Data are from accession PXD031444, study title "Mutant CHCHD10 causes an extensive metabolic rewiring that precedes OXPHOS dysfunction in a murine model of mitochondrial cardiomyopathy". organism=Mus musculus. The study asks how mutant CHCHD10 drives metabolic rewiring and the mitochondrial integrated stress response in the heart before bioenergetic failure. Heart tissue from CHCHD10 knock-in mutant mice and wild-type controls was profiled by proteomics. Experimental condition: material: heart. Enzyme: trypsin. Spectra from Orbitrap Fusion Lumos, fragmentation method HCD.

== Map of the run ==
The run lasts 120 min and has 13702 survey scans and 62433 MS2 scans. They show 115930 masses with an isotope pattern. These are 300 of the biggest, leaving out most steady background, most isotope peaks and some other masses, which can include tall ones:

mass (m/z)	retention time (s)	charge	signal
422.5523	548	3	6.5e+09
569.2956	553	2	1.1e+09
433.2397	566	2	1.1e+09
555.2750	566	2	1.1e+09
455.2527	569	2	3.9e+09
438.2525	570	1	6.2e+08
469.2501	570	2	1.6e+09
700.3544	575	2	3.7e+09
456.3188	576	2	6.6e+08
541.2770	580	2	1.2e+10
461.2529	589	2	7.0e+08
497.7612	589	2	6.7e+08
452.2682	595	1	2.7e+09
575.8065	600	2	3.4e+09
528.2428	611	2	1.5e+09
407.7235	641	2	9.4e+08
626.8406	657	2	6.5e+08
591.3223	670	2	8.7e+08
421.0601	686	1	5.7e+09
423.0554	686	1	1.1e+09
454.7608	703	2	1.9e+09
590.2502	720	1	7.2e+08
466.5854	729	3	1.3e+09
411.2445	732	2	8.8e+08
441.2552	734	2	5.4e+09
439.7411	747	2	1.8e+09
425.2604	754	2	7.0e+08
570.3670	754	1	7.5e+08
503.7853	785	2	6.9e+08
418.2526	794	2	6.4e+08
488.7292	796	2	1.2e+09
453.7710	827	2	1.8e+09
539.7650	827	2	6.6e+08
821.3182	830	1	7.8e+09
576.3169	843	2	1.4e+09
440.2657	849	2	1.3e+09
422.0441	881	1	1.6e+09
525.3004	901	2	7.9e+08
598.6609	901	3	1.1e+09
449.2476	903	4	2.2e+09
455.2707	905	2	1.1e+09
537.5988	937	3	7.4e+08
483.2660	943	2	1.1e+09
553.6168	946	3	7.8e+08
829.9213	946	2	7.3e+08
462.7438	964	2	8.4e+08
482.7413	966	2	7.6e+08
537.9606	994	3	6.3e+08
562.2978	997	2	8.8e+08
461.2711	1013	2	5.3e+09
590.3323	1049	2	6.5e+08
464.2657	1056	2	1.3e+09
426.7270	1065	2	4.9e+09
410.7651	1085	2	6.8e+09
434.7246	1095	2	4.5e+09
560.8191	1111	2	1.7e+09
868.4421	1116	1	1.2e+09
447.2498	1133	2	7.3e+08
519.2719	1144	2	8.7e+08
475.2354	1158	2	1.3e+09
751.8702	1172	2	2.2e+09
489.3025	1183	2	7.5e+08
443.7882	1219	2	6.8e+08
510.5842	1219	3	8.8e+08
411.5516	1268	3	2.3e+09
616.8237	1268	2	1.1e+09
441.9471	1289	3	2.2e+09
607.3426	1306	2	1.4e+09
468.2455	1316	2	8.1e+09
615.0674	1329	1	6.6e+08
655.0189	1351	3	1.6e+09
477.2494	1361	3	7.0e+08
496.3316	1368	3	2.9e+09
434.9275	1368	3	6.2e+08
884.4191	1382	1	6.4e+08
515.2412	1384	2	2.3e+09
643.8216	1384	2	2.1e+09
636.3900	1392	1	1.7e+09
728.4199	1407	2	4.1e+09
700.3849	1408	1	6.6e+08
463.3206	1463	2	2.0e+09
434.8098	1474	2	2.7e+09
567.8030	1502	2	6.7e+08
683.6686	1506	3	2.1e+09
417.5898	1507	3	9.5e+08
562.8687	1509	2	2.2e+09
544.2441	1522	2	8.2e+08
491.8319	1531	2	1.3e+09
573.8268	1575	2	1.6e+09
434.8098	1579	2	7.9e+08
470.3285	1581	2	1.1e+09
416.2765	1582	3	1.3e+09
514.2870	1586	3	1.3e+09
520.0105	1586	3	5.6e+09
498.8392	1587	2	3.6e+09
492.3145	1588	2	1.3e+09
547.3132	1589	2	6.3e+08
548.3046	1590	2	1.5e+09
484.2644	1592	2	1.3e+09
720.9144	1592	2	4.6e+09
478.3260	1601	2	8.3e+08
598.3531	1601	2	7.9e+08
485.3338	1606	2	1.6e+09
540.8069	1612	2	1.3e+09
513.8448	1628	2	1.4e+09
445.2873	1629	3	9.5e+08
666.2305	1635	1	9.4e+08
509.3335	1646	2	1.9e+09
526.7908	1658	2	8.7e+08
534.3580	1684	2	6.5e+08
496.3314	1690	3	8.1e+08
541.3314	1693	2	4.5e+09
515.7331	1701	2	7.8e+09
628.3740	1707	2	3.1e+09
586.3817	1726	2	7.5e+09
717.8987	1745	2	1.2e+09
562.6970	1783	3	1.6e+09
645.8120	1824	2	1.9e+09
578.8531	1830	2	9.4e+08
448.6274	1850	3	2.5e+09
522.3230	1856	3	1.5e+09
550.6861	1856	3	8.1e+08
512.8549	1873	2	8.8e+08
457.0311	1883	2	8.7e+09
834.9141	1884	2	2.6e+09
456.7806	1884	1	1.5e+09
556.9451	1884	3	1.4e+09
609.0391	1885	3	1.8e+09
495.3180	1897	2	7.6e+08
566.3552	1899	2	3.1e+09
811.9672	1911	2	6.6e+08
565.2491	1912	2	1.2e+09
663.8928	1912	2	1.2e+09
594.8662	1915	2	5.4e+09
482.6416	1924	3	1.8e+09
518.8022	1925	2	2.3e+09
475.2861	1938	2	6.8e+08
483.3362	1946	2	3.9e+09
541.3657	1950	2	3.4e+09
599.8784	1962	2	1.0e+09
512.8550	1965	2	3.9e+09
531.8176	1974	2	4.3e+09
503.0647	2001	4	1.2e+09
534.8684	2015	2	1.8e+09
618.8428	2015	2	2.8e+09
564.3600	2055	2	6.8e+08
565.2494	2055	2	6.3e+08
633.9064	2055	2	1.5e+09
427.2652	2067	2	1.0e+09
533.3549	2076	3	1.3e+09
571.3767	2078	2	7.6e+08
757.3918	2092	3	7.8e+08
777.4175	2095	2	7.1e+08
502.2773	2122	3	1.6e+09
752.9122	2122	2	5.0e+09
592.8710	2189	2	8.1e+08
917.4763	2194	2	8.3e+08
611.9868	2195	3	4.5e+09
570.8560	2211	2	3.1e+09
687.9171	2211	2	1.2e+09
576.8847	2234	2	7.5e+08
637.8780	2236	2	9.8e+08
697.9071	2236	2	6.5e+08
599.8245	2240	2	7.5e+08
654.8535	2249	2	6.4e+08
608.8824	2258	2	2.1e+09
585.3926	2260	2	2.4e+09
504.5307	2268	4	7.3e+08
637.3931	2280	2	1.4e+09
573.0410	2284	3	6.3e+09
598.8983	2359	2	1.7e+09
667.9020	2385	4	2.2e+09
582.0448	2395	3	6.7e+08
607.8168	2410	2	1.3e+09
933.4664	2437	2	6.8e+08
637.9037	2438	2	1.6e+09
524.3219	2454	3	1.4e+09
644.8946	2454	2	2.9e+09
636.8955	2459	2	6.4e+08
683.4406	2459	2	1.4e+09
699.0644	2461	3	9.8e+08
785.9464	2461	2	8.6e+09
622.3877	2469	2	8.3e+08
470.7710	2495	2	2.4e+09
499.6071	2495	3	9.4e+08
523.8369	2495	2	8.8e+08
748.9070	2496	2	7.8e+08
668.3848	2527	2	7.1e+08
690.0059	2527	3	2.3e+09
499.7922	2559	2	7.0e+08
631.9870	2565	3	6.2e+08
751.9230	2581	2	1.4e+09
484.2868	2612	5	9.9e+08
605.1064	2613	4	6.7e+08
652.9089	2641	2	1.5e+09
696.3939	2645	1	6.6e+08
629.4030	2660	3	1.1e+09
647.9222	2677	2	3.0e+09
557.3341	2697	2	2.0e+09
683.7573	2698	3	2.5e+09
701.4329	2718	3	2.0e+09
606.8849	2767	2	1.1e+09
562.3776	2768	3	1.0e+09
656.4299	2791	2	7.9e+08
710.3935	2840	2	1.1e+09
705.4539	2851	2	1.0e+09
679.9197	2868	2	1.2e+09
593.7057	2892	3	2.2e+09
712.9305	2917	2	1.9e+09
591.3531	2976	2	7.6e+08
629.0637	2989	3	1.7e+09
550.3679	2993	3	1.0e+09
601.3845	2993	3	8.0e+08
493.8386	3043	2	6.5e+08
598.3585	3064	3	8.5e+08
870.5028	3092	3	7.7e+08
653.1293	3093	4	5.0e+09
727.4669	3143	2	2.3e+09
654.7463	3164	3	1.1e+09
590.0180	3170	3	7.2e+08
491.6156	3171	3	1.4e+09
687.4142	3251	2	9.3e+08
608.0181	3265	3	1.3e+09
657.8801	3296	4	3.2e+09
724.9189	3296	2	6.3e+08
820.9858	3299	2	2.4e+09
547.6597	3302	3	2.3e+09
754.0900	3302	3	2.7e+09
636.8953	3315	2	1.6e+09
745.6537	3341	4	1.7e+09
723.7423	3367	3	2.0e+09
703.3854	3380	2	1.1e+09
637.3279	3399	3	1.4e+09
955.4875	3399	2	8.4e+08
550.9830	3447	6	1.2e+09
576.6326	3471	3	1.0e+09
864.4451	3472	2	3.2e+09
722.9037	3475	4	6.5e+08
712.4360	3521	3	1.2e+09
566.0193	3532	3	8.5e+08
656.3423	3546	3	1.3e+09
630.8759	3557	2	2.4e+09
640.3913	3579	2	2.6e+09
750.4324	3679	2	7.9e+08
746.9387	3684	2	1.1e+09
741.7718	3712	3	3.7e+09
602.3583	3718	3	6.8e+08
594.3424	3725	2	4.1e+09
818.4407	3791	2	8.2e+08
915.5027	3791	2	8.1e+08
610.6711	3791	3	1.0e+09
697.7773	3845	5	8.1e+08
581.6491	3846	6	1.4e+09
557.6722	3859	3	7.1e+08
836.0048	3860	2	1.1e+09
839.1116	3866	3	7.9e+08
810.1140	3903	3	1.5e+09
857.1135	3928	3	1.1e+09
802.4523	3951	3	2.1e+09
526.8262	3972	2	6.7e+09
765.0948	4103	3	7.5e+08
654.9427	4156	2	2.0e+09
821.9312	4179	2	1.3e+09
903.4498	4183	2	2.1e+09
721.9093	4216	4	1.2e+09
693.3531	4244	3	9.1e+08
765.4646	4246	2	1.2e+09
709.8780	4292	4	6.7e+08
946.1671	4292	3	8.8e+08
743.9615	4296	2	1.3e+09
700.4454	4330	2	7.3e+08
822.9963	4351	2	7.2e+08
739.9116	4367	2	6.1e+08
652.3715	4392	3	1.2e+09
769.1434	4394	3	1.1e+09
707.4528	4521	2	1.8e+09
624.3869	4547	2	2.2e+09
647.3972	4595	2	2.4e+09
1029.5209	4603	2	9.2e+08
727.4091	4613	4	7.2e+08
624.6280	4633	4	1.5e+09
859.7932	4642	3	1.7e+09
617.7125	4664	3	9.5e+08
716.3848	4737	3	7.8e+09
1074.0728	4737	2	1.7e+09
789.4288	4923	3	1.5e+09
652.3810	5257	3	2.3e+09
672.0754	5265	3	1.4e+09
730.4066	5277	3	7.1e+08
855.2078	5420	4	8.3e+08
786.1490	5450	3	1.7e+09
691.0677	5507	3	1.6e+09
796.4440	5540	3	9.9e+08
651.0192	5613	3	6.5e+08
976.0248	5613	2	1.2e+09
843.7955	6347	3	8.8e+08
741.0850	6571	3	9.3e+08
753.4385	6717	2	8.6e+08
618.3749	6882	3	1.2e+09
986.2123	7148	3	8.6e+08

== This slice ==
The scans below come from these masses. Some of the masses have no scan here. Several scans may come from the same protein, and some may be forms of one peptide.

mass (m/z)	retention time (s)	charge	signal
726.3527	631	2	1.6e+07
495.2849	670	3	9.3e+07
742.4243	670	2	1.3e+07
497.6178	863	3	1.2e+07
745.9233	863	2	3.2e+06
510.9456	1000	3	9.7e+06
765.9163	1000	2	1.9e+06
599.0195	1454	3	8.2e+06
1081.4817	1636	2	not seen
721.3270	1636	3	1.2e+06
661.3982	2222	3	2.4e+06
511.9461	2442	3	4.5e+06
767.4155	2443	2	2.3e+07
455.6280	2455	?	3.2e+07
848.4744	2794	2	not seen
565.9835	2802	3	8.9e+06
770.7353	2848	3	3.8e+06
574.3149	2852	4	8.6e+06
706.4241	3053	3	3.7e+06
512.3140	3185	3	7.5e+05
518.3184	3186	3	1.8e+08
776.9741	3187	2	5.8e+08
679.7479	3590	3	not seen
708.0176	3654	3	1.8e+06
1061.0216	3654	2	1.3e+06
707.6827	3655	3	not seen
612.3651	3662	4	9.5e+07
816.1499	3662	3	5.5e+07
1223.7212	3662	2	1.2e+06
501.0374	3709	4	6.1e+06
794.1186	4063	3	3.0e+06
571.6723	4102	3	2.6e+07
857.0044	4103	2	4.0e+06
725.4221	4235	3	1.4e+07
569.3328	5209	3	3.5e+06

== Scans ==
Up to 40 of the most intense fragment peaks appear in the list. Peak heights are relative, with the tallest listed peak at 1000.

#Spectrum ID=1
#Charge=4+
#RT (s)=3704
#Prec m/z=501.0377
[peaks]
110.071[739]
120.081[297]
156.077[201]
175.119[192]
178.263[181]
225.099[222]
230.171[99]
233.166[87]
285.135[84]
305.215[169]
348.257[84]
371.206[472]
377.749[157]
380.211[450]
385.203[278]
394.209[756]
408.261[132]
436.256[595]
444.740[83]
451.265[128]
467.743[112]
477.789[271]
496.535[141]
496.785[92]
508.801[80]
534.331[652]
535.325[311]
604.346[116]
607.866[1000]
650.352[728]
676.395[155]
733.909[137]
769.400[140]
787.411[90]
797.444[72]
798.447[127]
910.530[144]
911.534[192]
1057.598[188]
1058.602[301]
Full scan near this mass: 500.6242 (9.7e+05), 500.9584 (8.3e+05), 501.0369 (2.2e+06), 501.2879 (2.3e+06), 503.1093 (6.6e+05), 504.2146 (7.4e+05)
Best match: [TMTpro]-MVN[Deamidated]HFIAEFK[TMTpro]R [0.99]
Protein: Heat shock cognate 71 kDa protein (Hspa8, P63017)
Matched peaks: 175.119 y1; 377.749 y3²⁺; 477.789 y5²⁺; 534.331 y6²⁺; 607.866 y7²⁺; 676.395 y8²⁺; 451.265 y8³⁺; 733.909 y9²⁺; 436.256 b1; 535.325 b2; 650.352 b3; 787.411 b4; 394.209 b4²⁺; 467.743 b5²⁺; 769.400 b4-H2O; 385.203 b4-H2O²⁺; 408.261 a1; 496.535 precursor-H2O⁴⁺; 496.785 precursor-NH3⁴⁺; 285.135 int(HF); 110.071 H immonium; 120.081 F immonium; 305.215 tag ion

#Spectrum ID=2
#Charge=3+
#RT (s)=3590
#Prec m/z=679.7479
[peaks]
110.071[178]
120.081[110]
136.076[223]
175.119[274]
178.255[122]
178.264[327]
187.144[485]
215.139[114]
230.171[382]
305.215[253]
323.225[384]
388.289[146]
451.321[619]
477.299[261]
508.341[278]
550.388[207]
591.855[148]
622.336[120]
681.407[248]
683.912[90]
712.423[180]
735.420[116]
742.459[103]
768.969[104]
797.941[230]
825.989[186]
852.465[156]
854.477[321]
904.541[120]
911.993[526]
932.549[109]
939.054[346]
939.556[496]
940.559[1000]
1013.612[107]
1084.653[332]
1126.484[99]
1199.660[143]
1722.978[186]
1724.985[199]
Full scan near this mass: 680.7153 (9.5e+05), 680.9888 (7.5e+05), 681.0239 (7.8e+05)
Best match: [TMTpro]-TK[TMTpro]DAGTIAGLNVLR [0.99]
Protein: Heat shock cognate 71 kDa protein (Hspa8, P63017)
Matched peaks: 175.119 y1; 742.459 y7; 1013.612 y10; 1084.653 y11; 1199.660 y12; 477.299 b3²⁺; 591.855 b6²⁺; 683.912 b8²⁺; 712.423 b9²⁺; 768.969 b10²⁺; 825.989 b11²⁺; 939.556 y9-NH3; 305.215 tag ion

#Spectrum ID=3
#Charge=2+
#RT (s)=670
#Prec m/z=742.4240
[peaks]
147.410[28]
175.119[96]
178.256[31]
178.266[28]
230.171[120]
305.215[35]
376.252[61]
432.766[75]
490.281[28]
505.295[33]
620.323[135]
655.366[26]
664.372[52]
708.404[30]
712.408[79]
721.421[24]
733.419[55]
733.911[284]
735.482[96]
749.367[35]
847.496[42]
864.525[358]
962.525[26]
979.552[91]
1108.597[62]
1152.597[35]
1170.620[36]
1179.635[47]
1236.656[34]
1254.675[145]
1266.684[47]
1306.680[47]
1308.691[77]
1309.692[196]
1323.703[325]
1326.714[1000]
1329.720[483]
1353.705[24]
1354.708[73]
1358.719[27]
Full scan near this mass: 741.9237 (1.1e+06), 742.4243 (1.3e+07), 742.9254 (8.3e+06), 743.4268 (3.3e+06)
Best match: [TMTpro]-AEDEK[TMTpro]QR [0.99]
Protein: Heat shock cognate 71 kDa protein (Hspa8, P63017) (or a close relative)
Matched peaks: 175.119 y1; 735.482 y3; 864.525 y4; 432.766 y4²⁺; 979.552 y5; 490.281 y5²⁺; 1108.597 y6; 376.252 b1; 505.295 b2; 620.323 b3; 749.367 b4; 655.366 b6²⁺; 847.496 y4-NH3; 962.525 y5-NH3; 733.419 precursor-H2O²⁺; 733.911 precursor-NH3²⁺; 305.215 tag ion

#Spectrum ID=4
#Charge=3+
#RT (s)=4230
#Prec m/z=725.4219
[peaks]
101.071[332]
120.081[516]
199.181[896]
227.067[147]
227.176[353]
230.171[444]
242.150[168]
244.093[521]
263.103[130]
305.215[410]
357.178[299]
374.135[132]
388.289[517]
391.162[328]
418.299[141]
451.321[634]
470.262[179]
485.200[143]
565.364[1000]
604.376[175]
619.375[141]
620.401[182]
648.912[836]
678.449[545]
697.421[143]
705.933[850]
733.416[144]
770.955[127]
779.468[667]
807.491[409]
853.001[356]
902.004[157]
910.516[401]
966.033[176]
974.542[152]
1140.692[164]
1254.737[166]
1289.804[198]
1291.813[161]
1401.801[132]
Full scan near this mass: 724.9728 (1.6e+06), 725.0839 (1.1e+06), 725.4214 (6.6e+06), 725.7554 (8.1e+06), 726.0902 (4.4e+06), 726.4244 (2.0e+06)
Best match: LLQDFFNGK[TMTpro]ELNK[TMTpro] [0.99]
Protein: Heat shock cognate 71 kDa protein (Hspa8, P63017) (or a close relative)
Matched peaks: 451.321 y1; 565.364 y2; 678.449 y3; 807.491 y4; 620.401 y5²⁺; 648.912 y6²⁺; 705.933 y7²⁺; 779.468 y8²⁺; 853.001 y9²⁺; 910.516 y10²⁺; 974.542 y11²⁺; 227.176 b2; 470.262 b4; 697.421 y7-NH3²⁺; 770.955 y8-NH3²⁺; 902.004 y10-NH3²⁺; 966.033 y11-NH3²⁺; 199.181 a2; 242.150 int(LQ); 244.093 int(QD); 263.103 int(DF); 357.178 int(LQD); 391.162 int(QDF); 604.376 int(NGK[TMTpro]); 619.375 int(GK[TMTpro]E); 733.416 int(NGK[TMTpro]E); 101.071 Q immonium; 120.081 F immonium; 305.215 tag ion

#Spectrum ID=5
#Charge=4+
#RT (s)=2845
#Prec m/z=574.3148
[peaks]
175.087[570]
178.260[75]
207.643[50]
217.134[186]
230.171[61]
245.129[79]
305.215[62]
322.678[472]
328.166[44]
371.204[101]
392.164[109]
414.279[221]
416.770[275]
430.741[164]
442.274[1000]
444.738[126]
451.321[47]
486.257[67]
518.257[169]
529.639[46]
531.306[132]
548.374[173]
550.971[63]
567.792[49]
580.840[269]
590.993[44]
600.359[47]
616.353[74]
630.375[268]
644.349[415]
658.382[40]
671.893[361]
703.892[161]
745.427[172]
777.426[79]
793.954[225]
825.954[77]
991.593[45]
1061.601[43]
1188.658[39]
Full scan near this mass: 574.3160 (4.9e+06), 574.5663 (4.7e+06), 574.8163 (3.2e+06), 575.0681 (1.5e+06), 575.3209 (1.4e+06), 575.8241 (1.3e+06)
Best match: [TMTpro]-HW[Oxidation]PFM[Oxidation]VVNDAGRPK[TMTpro] [0.90]
Protein: Heat shock cognate 71 kDa protein (Hspa8, P63017)
Matched peaks: 451.321 y1; 548.374 y2; 416.770 y5²⁺; 1061.601 y7; 531.306 y7²⁺; 580.840 y8²⁺; 630.375 y9²⁺; 703.892 y10²⁺; 777.426 y11²⁺; 825.954 y12²⁺; 550.971 y12³⁺; 442.274 b1; 644.349 b2; 322.678 b2²⁺; 371.204 b3²⁺; 444.738 b4²⁺; 518.257 b5²⁺; 567.792 b6²⁺; 671.893 y10-CH4SO²⁺; 745.427 y11-CH4SO²⁺; 793.954 y12-CH4SO²⁺; 414.279 a1; 616.353 a2; 217.134 int(PF-CO); 245.129 int(PF); 392.164 int(PFM[Oxidation]); 305.215 tag ion

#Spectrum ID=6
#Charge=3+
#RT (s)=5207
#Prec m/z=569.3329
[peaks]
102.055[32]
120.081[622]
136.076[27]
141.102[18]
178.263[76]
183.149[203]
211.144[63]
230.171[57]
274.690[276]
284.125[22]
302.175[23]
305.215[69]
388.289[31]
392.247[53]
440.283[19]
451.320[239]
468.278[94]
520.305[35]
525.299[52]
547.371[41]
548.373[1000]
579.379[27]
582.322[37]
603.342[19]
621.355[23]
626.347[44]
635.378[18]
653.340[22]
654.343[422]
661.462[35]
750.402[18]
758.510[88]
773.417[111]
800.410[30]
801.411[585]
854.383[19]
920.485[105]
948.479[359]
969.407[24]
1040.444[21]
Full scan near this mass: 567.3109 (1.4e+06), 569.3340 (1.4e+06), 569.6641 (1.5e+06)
Best match: [TMTpro]-YGEFFPLPK[TMTpro] [0.99]
Protein: Tryptophan--tRNA ligase, mitochondrial (Wars2, Q9CYK1)
Matched peaks: 451.320 y1; 548.373 y2; 274.690 y2²⁺; 661.462 y3; 758.510 y4; 468.278 b1; 525.299 b2; 654.343 b3; 801.411 b4; 948.479 b5; 440.283 a1; 626.347 a3; 773.417 a4; 920.485 a5; 183.149 int(PL-CO); 211.144 int(PL); 102.055 E immonium; 120.081 F immonium; 136.076 Y immonium; 305.215 tag ion

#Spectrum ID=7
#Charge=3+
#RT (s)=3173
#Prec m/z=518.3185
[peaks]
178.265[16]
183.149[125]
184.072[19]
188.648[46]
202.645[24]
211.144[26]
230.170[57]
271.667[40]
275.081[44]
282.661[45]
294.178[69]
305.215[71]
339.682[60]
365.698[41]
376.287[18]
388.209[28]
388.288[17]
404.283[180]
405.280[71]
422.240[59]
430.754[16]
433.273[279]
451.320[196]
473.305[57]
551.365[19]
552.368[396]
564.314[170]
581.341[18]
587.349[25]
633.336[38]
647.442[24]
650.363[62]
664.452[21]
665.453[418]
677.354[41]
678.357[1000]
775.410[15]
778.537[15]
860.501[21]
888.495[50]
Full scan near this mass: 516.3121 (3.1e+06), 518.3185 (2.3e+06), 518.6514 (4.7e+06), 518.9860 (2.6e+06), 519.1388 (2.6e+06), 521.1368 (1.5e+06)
Best match: [TMTpro]-VC[Carbamidomethyl]NPIITK[TMTpro] [0.99]
Protein: Heat shock cognate 71 kDa protein (Hspa8, P63017)
Matched peaks: 451.320 y1; 552.368 y2; 665.453 y3; 778.537 y4; 404.283 b1; 564.314 b2; 678.357 b3; 775.410 b4; 888.495 b5; 647.442 y3-H2O; 376.287 a1; 650.363 a3; 860.501 a5; 183.149 int(PI-CO); 211.144 int(PI); 275.081 int(C[Carbamidomethyl]N); 305.215 tag ion

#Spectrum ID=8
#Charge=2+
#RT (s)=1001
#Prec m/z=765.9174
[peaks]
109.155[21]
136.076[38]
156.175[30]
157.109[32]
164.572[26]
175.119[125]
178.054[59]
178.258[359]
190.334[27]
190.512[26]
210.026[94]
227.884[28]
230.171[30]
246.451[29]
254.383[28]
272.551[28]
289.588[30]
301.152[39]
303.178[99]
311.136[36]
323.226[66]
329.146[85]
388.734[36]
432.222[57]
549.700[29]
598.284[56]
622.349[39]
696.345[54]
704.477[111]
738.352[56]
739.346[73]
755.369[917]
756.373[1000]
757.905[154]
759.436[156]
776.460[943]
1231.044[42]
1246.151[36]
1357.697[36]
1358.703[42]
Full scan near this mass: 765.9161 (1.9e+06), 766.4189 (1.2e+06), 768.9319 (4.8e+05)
Best match: [TMTpro]-RLSDPPEEAGR [0.90]
Protein: COX assembly mitochondrial protein 2 homolog (Cmc2, Q8K199)
Matched peaks: 175.119 y1; 303.178 y3; 432.222 y4; 755.369 y7; 776.460 b4; 157.109 y1-H2O; 759.436 b4-NH3

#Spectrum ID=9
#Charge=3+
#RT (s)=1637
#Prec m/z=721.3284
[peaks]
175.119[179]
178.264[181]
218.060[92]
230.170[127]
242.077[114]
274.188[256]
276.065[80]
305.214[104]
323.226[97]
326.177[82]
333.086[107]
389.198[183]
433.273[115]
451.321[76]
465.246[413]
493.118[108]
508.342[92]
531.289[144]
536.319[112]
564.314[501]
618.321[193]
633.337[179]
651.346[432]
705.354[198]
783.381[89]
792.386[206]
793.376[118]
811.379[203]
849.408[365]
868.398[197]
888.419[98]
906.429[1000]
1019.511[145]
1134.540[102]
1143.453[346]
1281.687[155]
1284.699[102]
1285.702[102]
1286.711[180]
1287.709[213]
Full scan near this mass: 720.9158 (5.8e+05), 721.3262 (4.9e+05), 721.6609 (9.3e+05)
Best match: [TMTpro]-C[Carbamidomethyl]VSC[Carbamidomethyl]GC[Carbamidomethyl]DLGGSSSGAEVR [0.99]
Protein: LIM domain only 7 (Lmo7, A0AAQ4VMW3)
Matched peaks: 175.119 y1; 274.188 y2; 531.289 y5; 618.321 y6; 705.354 y7; 792.386 y8; 849.408 y9; 906.429 y10; 1019.511 y11; 1134.540 y12; 465.246 b1; 564.314 b2; 651.346 b3; 811.379 b4; 868.398 b5; 1143.453 b7; 888.419 y10-H2O; 633.337 b3-H2O; 536.319 a2; 783.381 a4; 218.060 int(C[Carbamidomethyl]G); 276.065 int(C[Carbamidomethyl]D); 333.086 int(GC[Carbamidomethyl]D); 493.118 int(C[Carbamidomethyl]GC[Carbamidomethyl]D); 305.214 tag ion

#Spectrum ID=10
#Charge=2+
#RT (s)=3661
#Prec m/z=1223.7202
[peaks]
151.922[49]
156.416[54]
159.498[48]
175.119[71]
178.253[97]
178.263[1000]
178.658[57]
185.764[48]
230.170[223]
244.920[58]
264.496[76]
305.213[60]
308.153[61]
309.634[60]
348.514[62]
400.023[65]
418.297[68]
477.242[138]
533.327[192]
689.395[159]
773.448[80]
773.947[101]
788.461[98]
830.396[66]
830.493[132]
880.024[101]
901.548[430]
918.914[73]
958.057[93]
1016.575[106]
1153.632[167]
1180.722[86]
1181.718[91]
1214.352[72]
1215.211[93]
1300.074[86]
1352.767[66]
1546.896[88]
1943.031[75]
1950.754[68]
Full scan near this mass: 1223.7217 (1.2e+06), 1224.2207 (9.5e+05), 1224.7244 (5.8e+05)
Best match: [TMTpro]-LDK[TMTpro]SQIHDIVLVGGSTR [0.99]
Protein: Heat shock cognate 71 kDa protein (Hspa8, P63017)
Matched peaks: 175.119 y1; 477.242 y5; 689.395 y7; 788.461 y8; 901.548 y9; 1016.575 y10; 1153.632 y11; 418.297 b1; 533.327 b2; 1180.722 b5; 773.448 b8²⁺; 1215.211 precursor-NH3²⁺; 305.213 tag ion; 773.947 b8²⁺ 13C; 1181.718 b5 13C

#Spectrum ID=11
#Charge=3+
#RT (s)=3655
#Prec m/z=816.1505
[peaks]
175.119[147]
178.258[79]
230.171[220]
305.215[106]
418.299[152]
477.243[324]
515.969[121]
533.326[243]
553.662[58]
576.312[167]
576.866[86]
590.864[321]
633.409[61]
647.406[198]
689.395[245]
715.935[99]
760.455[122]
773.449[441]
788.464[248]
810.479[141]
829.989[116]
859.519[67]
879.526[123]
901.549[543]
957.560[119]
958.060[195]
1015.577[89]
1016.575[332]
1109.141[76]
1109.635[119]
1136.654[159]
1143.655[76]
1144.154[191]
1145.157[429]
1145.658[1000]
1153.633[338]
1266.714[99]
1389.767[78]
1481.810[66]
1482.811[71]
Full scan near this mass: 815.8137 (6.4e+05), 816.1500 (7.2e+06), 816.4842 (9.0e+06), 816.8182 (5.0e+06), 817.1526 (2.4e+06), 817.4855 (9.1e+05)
Same neutral mass as scan 10, at another charge and at about the same time. Recurring here: scan 10's b8²⁺, y1, y5, y7, y8, y9, y10 and y11.
Best match: [TMTpro]-LDK[TMTpro]SQIHDIVLVGGSTR [0.99]
Protein: Heat shock cognate 71 kDa protein (Hspa8, P63017)
Matched peaks: 175.119 y1; 477.243 y5; 576.312 y6; 689.395 y7; 788.464 y8; 901.549 y9; 1016.575 y10; 1153.633 y11; 1266.714 y12; 1481.810 y14; 957.560 y15²⁺; 418.299 b1; 533.326 b2; 590.864 b5²⁺; 647.406 b6²⁺; 715.935 b7²⁺; 773.449 b8²⁺; 829.989 b9²⁺; 879.526 b10²⁺; 1136.654 b16²⁺; 810.479 precursor-NH3³⁺; 305.215 tag ion; 958.060 y15²⁺ 13C; 1482.811 y14 13C

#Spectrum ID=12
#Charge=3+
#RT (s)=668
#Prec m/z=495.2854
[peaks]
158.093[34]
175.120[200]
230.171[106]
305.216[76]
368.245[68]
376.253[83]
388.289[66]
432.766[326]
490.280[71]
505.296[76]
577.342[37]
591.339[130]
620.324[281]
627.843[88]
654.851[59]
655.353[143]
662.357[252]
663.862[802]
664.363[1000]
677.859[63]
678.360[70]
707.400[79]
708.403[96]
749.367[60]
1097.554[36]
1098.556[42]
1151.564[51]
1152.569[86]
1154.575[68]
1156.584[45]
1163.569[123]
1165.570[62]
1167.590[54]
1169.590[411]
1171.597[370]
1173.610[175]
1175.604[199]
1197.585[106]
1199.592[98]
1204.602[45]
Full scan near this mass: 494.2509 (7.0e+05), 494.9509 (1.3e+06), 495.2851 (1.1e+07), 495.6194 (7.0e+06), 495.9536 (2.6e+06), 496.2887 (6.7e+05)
The same neutral mass as scan 3, at another charge and at about the same time. Shared peaks include that scan's b1, b2, b3, b4, y1, y4²⁺ and y5²⁺.
Best match: [TMTpro]-AEDEK[TMTpro]QR [0.99]
Protein: Heat shock cognate 71 kDa protein (Hspa8, P63017) (or a close relative)
Matched peaks: 175.120 y1; 368.245 y3²⁺; 432.766 y4²⁺; 490.280 y5²⁺; 376.253 b1; 505.296 b2; 620.324 b3; 749.367 b4; 591.339 b5²⁺; 158.093 y1-NH3; 305.216 tag ion

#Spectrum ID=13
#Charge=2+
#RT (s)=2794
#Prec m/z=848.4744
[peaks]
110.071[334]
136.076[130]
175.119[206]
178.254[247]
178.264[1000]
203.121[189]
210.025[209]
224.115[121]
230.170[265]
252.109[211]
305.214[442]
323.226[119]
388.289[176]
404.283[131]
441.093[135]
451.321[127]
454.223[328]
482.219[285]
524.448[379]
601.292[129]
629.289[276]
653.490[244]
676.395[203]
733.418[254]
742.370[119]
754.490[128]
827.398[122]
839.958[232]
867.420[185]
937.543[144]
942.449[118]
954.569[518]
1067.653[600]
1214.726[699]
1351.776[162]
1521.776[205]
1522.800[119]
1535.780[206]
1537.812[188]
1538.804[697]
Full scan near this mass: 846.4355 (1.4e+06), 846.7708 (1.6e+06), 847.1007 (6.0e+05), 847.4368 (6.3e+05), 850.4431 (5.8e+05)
Against scan 1, the neutral mass is about 305.19 Da lighter. Shared peaks include scan 1's y1 and y8²⁺. Moved by the same mass: that scan's b4 to 482.219.
Best match: MVNHFIAEFK[TMTpro]R [0.99]
Protein: Heat shock cognate 71 kDa protein (Hspa8, P63017)
Matched peaks: 175.119 y1; 754.490 y3; 954.569 y5; 1067.653 y6; 1214.726 y7; 1351.776 y8; 676.395 y8²⁺; 733.418 y9²⁺; 482.219 b4; 629.289 b5; 742.370 b6; 942.449 b8; 937.543 y5-NH3; 203.121 a2; 454.223 a4; 601.292 a5; 839.958 precursor-NH3²⁺; 224.115 int(NH-CO); 252.109 int(NH); 110.071 H immonium; 305.214 tag ion

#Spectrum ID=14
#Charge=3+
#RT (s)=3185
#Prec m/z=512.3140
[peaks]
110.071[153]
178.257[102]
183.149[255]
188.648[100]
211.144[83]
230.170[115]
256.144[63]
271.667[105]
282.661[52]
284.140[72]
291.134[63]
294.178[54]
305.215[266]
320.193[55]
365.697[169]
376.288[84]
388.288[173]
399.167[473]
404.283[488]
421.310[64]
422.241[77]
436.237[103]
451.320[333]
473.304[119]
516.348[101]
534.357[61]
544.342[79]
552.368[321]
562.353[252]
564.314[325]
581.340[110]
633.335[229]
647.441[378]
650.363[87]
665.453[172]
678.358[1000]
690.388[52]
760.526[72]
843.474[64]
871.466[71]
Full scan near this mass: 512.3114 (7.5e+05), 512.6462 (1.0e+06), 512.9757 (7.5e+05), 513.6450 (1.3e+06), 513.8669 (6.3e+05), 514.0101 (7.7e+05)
Best match: unknown

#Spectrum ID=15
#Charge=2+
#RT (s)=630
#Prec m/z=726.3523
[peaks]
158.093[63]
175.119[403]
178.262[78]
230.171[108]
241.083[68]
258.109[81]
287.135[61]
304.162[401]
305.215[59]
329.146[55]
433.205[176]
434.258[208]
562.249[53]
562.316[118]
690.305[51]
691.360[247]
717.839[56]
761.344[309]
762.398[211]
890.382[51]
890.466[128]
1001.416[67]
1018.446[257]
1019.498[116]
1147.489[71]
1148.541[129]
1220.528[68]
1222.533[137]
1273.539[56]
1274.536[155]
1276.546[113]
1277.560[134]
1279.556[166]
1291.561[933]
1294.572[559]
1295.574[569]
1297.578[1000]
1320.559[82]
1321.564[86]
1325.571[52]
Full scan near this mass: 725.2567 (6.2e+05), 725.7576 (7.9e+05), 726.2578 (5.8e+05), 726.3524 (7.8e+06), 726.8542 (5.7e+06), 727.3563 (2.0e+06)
Best match: [TMTpro]-EQEAQEEER [0.99]
Protein: LIM domain only 7 (Lmo7, A0AAQ4VMW3)
Matched peaks: 175.119 y1; 304.162 y2; 433.205 y3; 562.249 y4; 690.305 y5; 761.344 y6; 890.382 y7; 1018.446 y8; 434.258 b1; 562.316 b2; 691.360 b3; 762.398 b4; 1019.498 b6; 1148.541 b7; 158.093 y1-NH3; 287.135 y2-NH3; 1001.416 y8-NH3; 717.839 precursor-NH3²⁺; 258.109 int(QE); 329.146 int(QEA); 305.215 tag ion

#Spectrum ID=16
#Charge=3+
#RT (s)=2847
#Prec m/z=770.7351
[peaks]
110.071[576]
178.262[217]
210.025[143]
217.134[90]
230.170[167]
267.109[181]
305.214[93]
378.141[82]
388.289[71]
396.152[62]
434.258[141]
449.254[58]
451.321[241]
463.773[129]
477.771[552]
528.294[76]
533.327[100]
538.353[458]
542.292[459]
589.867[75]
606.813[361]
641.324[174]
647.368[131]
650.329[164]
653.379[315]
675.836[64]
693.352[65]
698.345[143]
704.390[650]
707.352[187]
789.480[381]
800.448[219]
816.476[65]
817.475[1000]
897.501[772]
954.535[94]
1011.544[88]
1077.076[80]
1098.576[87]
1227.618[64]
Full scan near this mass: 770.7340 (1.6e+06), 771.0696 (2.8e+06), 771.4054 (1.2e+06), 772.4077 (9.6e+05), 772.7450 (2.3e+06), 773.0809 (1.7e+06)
Best match: [TMTpro]-EVNGIHEESNPFDSK[TMTpro] [0.99]
Protein: LIM domain only 7 (Lmo7, A0AAQ4VMW3)
Matched peaks: 451.321 y1; 538.353 y2; 653.379 y3; 800.448 y4; 897.501 y5; 449.254 y5²⁺; 1011.544 y6; 1098.576 y7; 1227.618 y8; 434.258 b1; 533.327 b2; 647.368 b3; 704.390 b4; 817.475 b5; 954.535 b6; 477.771 b6²⁺; 542.292 b7²⁺; 606.813 b8²⁺; 650.329 b9²⁺; 707.352 b10²⁺; 641.324 b9-H2O²⁺; 698.345 b10-H2O²⁺; 789.480 a5; 267.109 int(HE); 378.141 int(HEE-H2O); 396.152 int(HEE); 110.071 H immonium; 305.214 tag ion

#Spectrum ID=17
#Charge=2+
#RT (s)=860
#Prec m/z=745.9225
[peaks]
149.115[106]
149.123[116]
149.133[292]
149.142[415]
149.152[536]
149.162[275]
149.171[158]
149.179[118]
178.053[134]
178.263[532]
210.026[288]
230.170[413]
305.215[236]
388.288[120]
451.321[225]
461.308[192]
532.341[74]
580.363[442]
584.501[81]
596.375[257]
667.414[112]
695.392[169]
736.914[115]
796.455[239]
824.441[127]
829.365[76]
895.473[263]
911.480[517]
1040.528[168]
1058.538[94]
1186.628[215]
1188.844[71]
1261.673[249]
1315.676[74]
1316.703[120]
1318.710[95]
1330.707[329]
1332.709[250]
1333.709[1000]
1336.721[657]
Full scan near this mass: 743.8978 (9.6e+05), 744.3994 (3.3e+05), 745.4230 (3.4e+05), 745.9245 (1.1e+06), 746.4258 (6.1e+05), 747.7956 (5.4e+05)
Best match: YK[TMTpro]AEDEK[TMTpro] [0.98]
Protein: Heat shock cognate 71 kDa protein (Hspa8, P63017)
Matched peaks: 451.321 y1; 580.363 y2; 695.392 y3; 824.441 y4; 895.473 y5; 596.375 b2; 667.414 b3; 796.455 b4; 911.480 b5; 1040.528 b6; 736.914 precursor-H2O²⁺; 305.215 tag ion

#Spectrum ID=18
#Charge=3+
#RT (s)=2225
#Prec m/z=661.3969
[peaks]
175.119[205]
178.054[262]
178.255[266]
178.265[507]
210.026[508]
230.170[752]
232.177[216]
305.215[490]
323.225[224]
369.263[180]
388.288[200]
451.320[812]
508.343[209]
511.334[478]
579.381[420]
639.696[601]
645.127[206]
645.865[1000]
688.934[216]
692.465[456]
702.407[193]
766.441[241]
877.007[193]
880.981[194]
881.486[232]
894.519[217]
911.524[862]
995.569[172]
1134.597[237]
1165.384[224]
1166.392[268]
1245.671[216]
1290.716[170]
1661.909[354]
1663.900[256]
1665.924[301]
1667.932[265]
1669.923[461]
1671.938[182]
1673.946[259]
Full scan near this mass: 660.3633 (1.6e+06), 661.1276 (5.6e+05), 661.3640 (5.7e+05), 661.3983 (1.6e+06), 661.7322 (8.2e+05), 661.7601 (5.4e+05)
Best match: [TMTpro]-K[TMTpro]SYTSDLQK[TMTpro] [0.99]
Protein: LIM domain only 7 (Lmo7, A0AAQ4VMW3)
Matched peaks: 451.320 y1; 579.381 y2; 692.465 y3; 894.519 y5; 995.569 y6; 1245.671 y8; 369.263 b1²⁺; 1290.716 b6; 645.865 b6²⁺; 702.407 b7²⁺; 766.441 b8²⁺; 305.215 tag ion

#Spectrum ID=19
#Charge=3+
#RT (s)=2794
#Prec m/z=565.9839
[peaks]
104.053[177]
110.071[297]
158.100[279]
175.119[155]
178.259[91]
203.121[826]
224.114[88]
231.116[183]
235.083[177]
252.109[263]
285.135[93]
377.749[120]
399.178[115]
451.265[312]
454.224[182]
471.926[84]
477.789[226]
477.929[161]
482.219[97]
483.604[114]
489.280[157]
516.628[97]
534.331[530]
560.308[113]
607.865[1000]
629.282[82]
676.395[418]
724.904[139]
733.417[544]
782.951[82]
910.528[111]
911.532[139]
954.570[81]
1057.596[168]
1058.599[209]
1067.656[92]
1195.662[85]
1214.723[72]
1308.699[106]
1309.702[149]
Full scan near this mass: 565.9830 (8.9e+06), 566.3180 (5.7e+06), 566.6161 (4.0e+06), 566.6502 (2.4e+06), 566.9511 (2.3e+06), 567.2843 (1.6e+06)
The same neutral mass as scan 13, at another charge and at about the same time. Shared peaks include scan 13's b4, b5, y1, y5, y6, y7, y8²⁺ and y9²⁺.
Best match: MVNHFIAEFK[TMTpro]R [0.99]
Protein: Heat shock cognate 71 kDa protein (Hspa8, P63017)
Matched peaks: 175.119 y1; 377.749 y3²⁺; 954.570 y5; 477.789 y5²⁺; 1067.656 y6; 534.331 y6²⁺; 1214.723 y7; 607.865 y7²⁺; 676.395 y8²⁺; 451.265 y8³⁺; 733.417 y9²⁺; 489.280 y9³⁺; 782.951 y10²⁺; 231.116 b2; 482.219 b4; 629.282 b5; 724.904 y9-NH3²⁺; 203.121 a2; 454.224 a4; 560.308 precursor-NH3³⁺; 224.114 int(NH-CO); 252.109 int(NH); 285.135 int(HF); 399.178 int(NHF); 104.053 M immonium; 110.071 H immonium

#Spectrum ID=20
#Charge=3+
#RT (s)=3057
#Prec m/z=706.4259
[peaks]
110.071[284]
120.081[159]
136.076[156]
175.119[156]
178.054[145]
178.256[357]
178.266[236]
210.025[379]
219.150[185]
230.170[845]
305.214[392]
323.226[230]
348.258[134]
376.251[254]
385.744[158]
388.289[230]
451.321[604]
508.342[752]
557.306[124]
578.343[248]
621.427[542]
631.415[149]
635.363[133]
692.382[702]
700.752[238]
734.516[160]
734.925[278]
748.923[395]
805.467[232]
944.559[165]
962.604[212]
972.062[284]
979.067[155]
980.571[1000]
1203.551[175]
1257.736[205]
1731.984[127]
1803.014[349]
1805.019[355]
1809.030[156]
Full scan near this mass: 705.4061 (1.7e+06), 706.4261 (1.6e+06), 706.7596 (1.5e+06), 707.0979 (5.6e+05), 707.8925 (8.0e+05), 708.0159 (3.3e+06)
Best match: [TMTpro]-AMTK[TMTpro]DNNLLGK[TMTpro] [0.99]
Protein: Heat shock cognate 71 kDa protein (Hspa8, P63017) (or a close relative)
Matched peaks: 451.321 y1; 508.342 y2; 621.427 y3; 734.516 y4; 962.604 y6; 376.251 b1; 578.343 b5²⁺; 635.363 b6²⁺; 692.382 b7²⁺; 748.923 b8²⁺; 805.467 b9²⁺; 348.258 a1; 700.752 precursor-NH3³⁺; 305.214 tag ion

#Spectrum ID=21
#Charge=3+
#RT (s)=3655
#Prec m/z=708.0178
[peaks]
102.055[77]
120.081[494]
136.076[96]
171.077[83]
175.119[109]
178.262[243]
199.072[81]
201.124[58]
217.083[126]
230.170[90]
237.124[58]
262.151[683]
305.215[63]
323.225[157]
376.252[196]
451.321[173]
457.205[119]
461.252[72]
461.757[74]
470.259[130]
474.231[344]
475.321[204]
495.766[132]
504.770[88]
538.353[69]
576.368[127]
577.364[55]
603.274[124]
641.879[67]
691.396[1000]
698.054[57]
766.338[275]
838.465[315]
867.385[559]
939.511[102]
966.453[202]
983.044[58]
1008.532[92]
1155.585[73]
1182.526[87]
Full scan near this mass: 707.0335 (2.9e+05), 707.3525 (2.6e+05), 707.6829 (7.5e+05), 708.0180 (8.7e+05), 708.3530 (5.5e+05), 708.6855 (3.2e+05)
Best match: [TMTpro]-AVTDFTSEVTYEPDSR via the M+1 peak [0.99]
Protein: Tryptophan--tRNA ligase, mitochondrial (Wars2, Q9CYK1)
Matched peaks: 175.119 y1; 262.151 y2; 474.231 y4; 603.274 y5; 766.338 y6; 867.385 y7; 966.453 y8; 1182.526 y10; 376.252 b1; 475.321 b2; 576.368 b3; 691.396 b4; 838.465 b5; 939.511 b6; 1155.585 b8; 457.205 y4-NH3; 1008.532 b7-H2O; 199.072 int(TD-H2O); 201.124 int(VT); 217.083 int(TD); 102.055 E immonium; 120.081 F immonium; 136.076 Y immonium; 305.215 tag ion

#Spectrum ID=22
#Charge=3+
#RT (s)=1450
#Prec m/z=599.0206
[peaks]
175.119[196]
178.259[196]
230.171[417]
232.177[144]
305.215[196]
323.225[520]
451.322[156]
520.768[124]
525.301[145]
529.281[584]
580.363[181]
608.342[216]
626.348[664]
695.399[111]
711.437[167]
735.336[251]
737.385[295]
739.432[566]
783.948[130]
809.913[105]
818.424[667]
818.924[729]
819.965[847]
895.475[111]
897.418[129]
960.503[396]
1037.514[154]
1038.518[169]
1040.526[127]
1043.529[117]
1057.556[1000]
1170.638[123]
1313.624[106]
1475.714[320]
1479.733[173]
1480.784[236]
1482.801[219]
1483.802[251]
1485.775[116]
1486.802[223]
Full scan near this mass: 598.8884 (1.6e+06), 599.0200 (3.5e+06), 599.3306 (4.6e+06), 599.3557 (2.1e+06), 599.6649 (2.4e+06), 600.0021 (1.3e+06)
Against scan 17, this peptide measures about 304.21 Da heavier. Shared peaks include scan 17's y1, y2, y3 and y5.
Best match: [TMTpro]-YK[TMTpro]AEDEK[TMTpro] [0.85]; something unlisted [0.15]
Protein: Heat shock cognate 71 kDa protein (Hspa8, P63017)
Matched peaks: 451.322 y1; 580.363 y2; 695.399 y3; 895.475 y5; 608.342 b5²⁺; 305.215 tag ion

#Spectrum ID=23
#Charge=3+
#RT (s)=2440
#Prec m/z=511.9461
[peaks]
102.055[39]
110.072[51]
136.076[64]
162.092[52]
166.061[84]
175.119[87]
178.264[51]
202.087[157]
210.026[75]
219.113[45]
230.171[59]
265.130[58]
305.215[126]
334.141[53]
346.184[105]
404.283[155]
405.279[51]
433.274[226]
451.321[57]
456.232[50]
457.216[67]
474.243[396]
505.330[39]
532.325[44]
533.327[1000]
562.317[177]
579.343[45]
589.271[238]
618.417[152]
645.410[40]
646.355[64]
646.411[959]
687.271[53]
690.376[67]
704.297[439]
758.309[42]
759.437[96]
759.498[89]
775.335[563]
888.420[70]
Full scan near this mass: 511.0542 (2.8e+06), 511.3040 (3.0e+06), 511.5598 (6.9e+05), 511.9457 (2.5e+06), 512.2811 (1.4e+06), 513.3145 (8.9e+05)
Best match: [TMTpro]-VEIIAN[Deamidated]DQGNR [0.99]
Protein: Heat shock cognate 71 kDa protein (Hspa8, P63017) (or a close relative)
Matched peaks: 175.119 y1; 346.184 y3; 474.243 y4; 589.271 y5; 704.297 y6; 775.335 y7; 888.420 y8; 404.283 b1; 533.327 b2; 646.411 b3; 759.498 b4; 456.232 y4-H2O; 457.216 y4-NH3; 687.271 y6-NH3; 758.309 y7-NH3; 505.330 a2; 618.417 a3; 102.055 E immonium; 305.215 tag ion

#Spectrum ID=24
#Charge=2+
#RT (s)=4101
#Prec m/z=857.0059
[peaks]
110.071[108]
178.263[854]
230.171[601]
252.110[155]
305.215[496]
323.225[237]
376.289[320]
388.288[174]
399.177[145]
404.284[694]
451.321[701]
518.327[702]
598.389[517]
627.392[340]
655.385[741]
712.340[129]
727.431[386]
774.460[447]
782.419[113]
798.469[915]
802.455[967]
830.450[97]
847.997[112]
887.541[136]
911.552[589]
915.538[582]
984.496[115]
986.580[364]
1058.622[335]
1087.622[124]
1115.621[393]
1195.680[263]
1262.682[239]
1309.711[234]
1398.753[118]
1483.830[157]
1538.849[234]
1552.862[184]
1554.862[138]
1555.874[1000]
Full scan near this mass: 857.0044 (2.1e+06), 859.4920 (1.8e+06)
Best match: [TMTpro]-VNHFIAEFK[TMTpro] [0.99]
Protein: Heat shock cognate 71 kDa protein (Hspa8, P63017)
Matched peaks: 451.321 y1; 598.389 y2; 727.431 y3; 798.469 y4; 911.552 y5; 1058.622 y6; 1195.680 y7; 404.284 b1; 518.327 b2; 655.385 b3; 802.455 b4; 915.538 b5; 986.580 b6; 1115.621 b7; 1262.682 b8; 376.289 a1; 627.392 a3; 774.460 a4; 887.541 a5; 1087.622 a7; 847.997 precursor-H2O²⁺; 252.110 int(NH); 399.177 int(NHF); 110.071 H immonium; 305.215 tag ion

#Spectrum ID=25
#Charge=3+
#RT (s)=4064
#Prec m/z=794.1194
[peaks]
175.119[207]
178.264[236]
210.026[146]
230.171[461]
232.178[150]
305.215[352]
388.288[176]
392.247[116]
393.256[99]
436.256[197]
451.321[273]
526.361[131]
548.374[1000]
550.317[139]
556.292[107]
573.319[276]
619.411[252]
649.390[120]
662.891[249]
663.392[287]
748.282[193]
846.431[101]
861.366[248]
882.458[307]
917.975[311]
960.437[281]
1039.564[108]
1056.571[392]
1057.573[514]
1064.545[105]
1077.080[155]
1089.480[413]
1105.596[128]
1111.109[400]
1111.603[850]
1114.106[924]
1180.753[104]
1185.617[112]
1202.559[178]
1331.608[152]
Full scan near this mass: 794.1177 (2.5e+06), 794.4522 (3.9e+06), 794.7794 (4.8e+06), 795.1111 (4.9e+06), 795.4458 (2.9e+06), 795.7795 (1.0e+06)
Best match: [TMTpro]-SASVNK[TMTpro]EPIC[Carbamidomethyl]LPGIMR [0.99]
Protein: LIM domain only 7 (Lmo7, A0AAQ4VMW3)
Matched peaks: 175.119 y1; 573.319 y5; 846.431 y7; 1056.571 y9; 1185.617 y10; 392.247 b1; 550.317 b3; 649.390 b4; 662.891 b7²⁺; 556.292 y5-NH3; 305.215 tag ion; 663.392 b7²⁺ 13C; 1057.573 y9 13C

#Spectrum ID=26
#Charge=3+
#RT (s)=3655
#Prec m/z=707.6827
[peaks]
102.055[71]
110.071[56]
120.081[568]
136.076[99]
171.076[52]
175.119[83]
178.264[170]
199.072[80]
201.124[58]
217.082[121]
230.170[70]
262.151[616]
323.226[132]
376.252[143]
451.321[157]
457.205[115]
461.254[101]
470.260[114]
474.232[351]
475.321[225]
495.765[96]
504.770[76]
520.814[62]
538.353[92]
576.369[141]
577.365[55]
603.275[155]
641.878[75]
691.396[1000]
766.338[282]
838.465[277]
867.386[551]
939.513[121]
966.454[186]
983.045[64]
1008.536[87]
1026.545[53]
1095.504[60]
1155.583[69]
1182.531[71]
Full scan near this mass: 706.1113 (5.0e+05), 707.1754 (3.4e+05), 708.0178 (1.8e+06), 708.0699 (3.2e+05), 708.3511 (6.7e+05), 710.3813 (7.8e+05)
Best match: [TMTpro]-AVTDFTSEVTYEPDSR [0.99]
Protein: Tryptophan--tRNA ligase, mitochondrial (Wars2, Q9CYK1)
Matched peaks: 175.119 y1; 262.151 y2; 474.232 y4; 603.275 y5; 766.338 y6; 867.386 y7; 966.454 y8; 1095.504 y9; 1182.531 y10; 376.252 b1; 475.321 b2; 576.369 b3; 691.396 b4; 838.465 b5; 939.513 b6; 1026.545 b7; 1155.583 b8; 457.205 y4-NH3; 1008.536 b7-H2O; 199.072 int(TD-H2O); 201.124 int(VT); 217.082 int(TD); 102.055 E immonium; 120.081 F immonium; 136.076 Y immonium

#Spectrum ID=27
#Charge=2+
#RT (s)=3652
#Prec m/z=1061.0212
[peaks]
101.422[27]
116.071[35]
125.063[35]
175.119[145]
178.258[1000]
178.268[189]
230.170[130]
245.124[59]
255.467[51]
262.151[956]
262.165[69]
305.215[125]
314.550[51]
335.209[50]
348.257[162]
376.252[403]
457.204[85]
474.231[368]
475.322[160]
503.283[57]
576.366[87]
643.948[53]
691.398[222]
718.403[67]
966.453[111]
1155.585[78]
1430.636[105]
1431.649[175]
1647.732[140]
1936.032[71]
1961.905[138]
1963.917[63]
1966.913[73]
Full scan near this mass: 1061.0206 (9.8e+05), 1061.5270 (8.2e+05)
Same neutral mass as scan 26, at another charge and at about the same time. Recurring here: that scan's b2, b3, b4, b8, y1, y2, y4 and y8.
Best match: [TMTpro]-AVTDFTSEVTYEPDSR [0.99]
Protein: Tryptophan--tRNA ligase, mitochondrial (Wars2, Q9CYK1)
Matched peaks: 175.119 y1; 262.151 y2; 474.231 y4; 966.453 y8; 1430.636 y12; 376.252 b1; 475.322 b2; 576.366 b3; 691.398 b4; 1155.585 b8; 245.124 y2-NH3; 457.204 y4-NH3; 348.257 a1; 305.215 tag ion; 1431.649 y12 13C

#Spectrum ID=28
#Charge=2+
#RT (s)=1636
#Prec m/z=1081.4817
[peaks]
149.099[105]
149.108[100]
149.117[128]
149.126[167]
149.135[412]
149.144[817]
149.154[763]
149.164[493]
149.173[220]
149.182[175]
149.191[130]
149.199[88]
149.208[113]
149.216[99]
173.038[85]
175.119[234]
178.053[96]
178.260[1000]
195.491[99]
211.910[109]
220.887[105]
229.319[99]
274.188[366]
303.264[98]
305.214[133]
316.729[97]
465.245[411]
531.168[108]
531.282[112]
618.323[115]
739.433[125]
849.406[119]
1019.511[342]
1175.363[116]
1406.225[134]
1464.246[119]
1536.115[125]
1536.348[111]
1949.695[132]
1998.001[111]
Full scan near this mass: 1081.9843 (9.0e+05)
The same neutral mass as scan 9, in a different charge state and at about the same time. The peaks in common include that scan's b1, y1, y2, y6, y9 and y11.
Best match: [TMTpro]-C[Carbamidomethyl]VSC[Carbamidomethyl]GC[Carbamidomethyl]DLGGSSSGAEVR [0.90]
Protein: LIM domain only 7 (Lmo7, A0AAQ4VMW3)
Matched peaks: 175.119 y1; 274.188 y2; 618.323 y6; 849.406 y9; 1019.511 y11; 465.245 b1; 305.214 tag ion

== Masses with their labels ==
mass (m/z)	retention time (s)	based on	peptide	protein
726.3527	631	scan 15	[TMTpro]-EQEAQEEER	Lmo7
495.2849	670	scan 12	[TMTpro]-AEDEK[TMTpro]QR	Hspa8 (or a close relative)
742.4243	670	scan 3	[TMTpro]-AEDEK[TMTpro]QR	Hspa8 (or a close relative)
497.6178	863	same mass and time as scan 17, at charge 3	YK[TMTpro]AEDEK[TMTpro]	Hspa8
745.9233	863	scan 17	YK[TMTpro]AEDEK[TMTpro]	Hspa8
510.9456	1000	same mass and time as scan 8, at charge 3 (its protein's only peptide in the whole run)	[TMTpro]-RLSDPPEEAGR	Cmc2 (rests on one peptide)
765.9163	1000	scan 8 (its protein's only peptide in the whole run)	[TMTpro]-RLSDPPEEAGR	Cmc2 (rests on one peptide)
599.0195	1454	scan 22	[TMTpro]-YK[TMTpro]AEDEK[TMTpro]	Hspa8
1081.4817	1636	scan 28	[TMTpro]-C[Carbamidomethyl]VSC[Carbamidomethyl]GC[Carbamidomethyl]DLGGSSSGAEVR	Lmo7
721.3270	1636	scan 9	[TMTpro]-C[Carbamidomethyl]VSC[Carbamidomethyl]GC[Carbamidomethyl]DLGGSSSGAEVR	Lmo7
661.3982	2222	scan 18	[TMTpro]-K[TMTpro]SYTSDLQK[TMTpro]	Lmo7
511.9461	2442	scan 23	[TMTpro]-VEIIAN[Deamidated]DQGNR	Hspa8 (or a close relative)
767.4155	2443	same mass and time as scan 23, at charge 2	[TMTpro]-VEIIAN[Deamidated]DQGNR	Hspa8 (or a close relative)
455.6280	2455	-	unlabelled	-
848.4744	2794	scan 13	MVNHFIAEFK[TMTpro]R	Hspa8
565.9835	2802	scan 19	MVNHFIAEFK[TMTpro]R	Hspa8
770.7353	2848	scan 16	[TMTpro]-EVNGIHEESNPFDSK[TMTpro]	Lmo7
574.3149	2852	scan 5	[TMTpro]-HW[Oxidation]PFM[Oxidation]VVNDAGRPK[TMTpro]	Hspa8
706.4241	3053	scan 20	[TMTpro]-AMTK[TMTpro]DNNLLGK[TMTpro]	Hspa8 (or a close relative)
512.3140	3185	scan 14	unlabelled	-
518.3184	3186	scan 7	[TMTpro]-VC[Carbamidomethyl]NPIITK[TMTpro]	Hspa8
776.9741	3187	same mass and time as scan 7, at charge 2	[TMTpro]-VC[Carbamidomethyl]NPIITK[TMTpro]	Hspa8
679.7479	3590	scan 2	[TMTpro]-TK[TMTpro]DAGTIAGLNVLR	Hspa8
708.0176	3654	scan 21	[TMTpro]-AVTDFTSEVTYEPDSR via the M+1 peak	Wars2
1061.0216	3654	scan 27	[TMTpro]-AVTDFTSEVTYEPDSR	Wars2
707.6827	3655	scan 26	[TMTpro]-AVTDFTSEVTYEPDSR	Wars2
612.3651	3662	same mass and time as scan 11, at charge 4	[TMTpro]-LDK[TMTpro]SQIHDIVLVGGSTR	Hspa8
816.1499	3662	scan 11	[TMTpro]-LDK[TMTpro]SQIHDIVLVGGSTR	Hspa8
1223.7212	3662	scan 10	[TMTpro]-LDK[TMTpro]SQIHDIVLVGGSTR	Hspa8
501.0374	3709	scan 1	[TMTpro]-MVN[Deamidated]HFIAEFK[TMTpro]R	Hspa8
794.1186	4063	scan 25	[TMTpro]-SASVNK[TMTpro]EPIC[Carbamidomethyl]LPGIMR	Lmo7
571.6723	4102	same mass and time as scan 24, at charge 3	[TMTpro]-VNHFIAEFK[TMTpro]	Hspa8
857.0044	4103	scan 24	[TMTpro]-VNHFIAEFK[TMTpro]	Hspa8
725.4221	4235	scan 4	LLQDFFNGK[TMTpro]ELNK[TMTpro]	Hspa8 (or a close relative)
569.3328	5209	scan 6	[TMTpro]-YGEFFPLPK[TMTpro]	Wars2

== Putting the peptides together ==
- Scans 1, 2, 3, 4, 5, 7, 10, 11, 12, 13, 17, 19, 20, 22, 23 and 24: 11 peptides of Heat shock cognate 71 kDa protein (Hspa8, P63017). These scans cover residues 26-36, 89-102, 158-171, 237-247, 326-342, 349-361, 448-458, 525-533 and 602-609 of its 646 residues. 4 of the peptides could also come from a close relative.
- Scans 6, 21, 26 and 27: 2 peptides of Tryptophan--tRNA ligase, mitochondrial (Wars2, Q9CYK1). These scans cover residues 200-208 and 254-269 of its 360 residues.
- Scans 9, 15, 16, 18, 25 and 28: 5 peptides of LIM domain only 7 (Lmo7, A0AAQ4VMW3). These scans cover residues 698-706, 1163-1177, 1357-1365, 1528-1543 and 1673-1690 of its 1713 residues.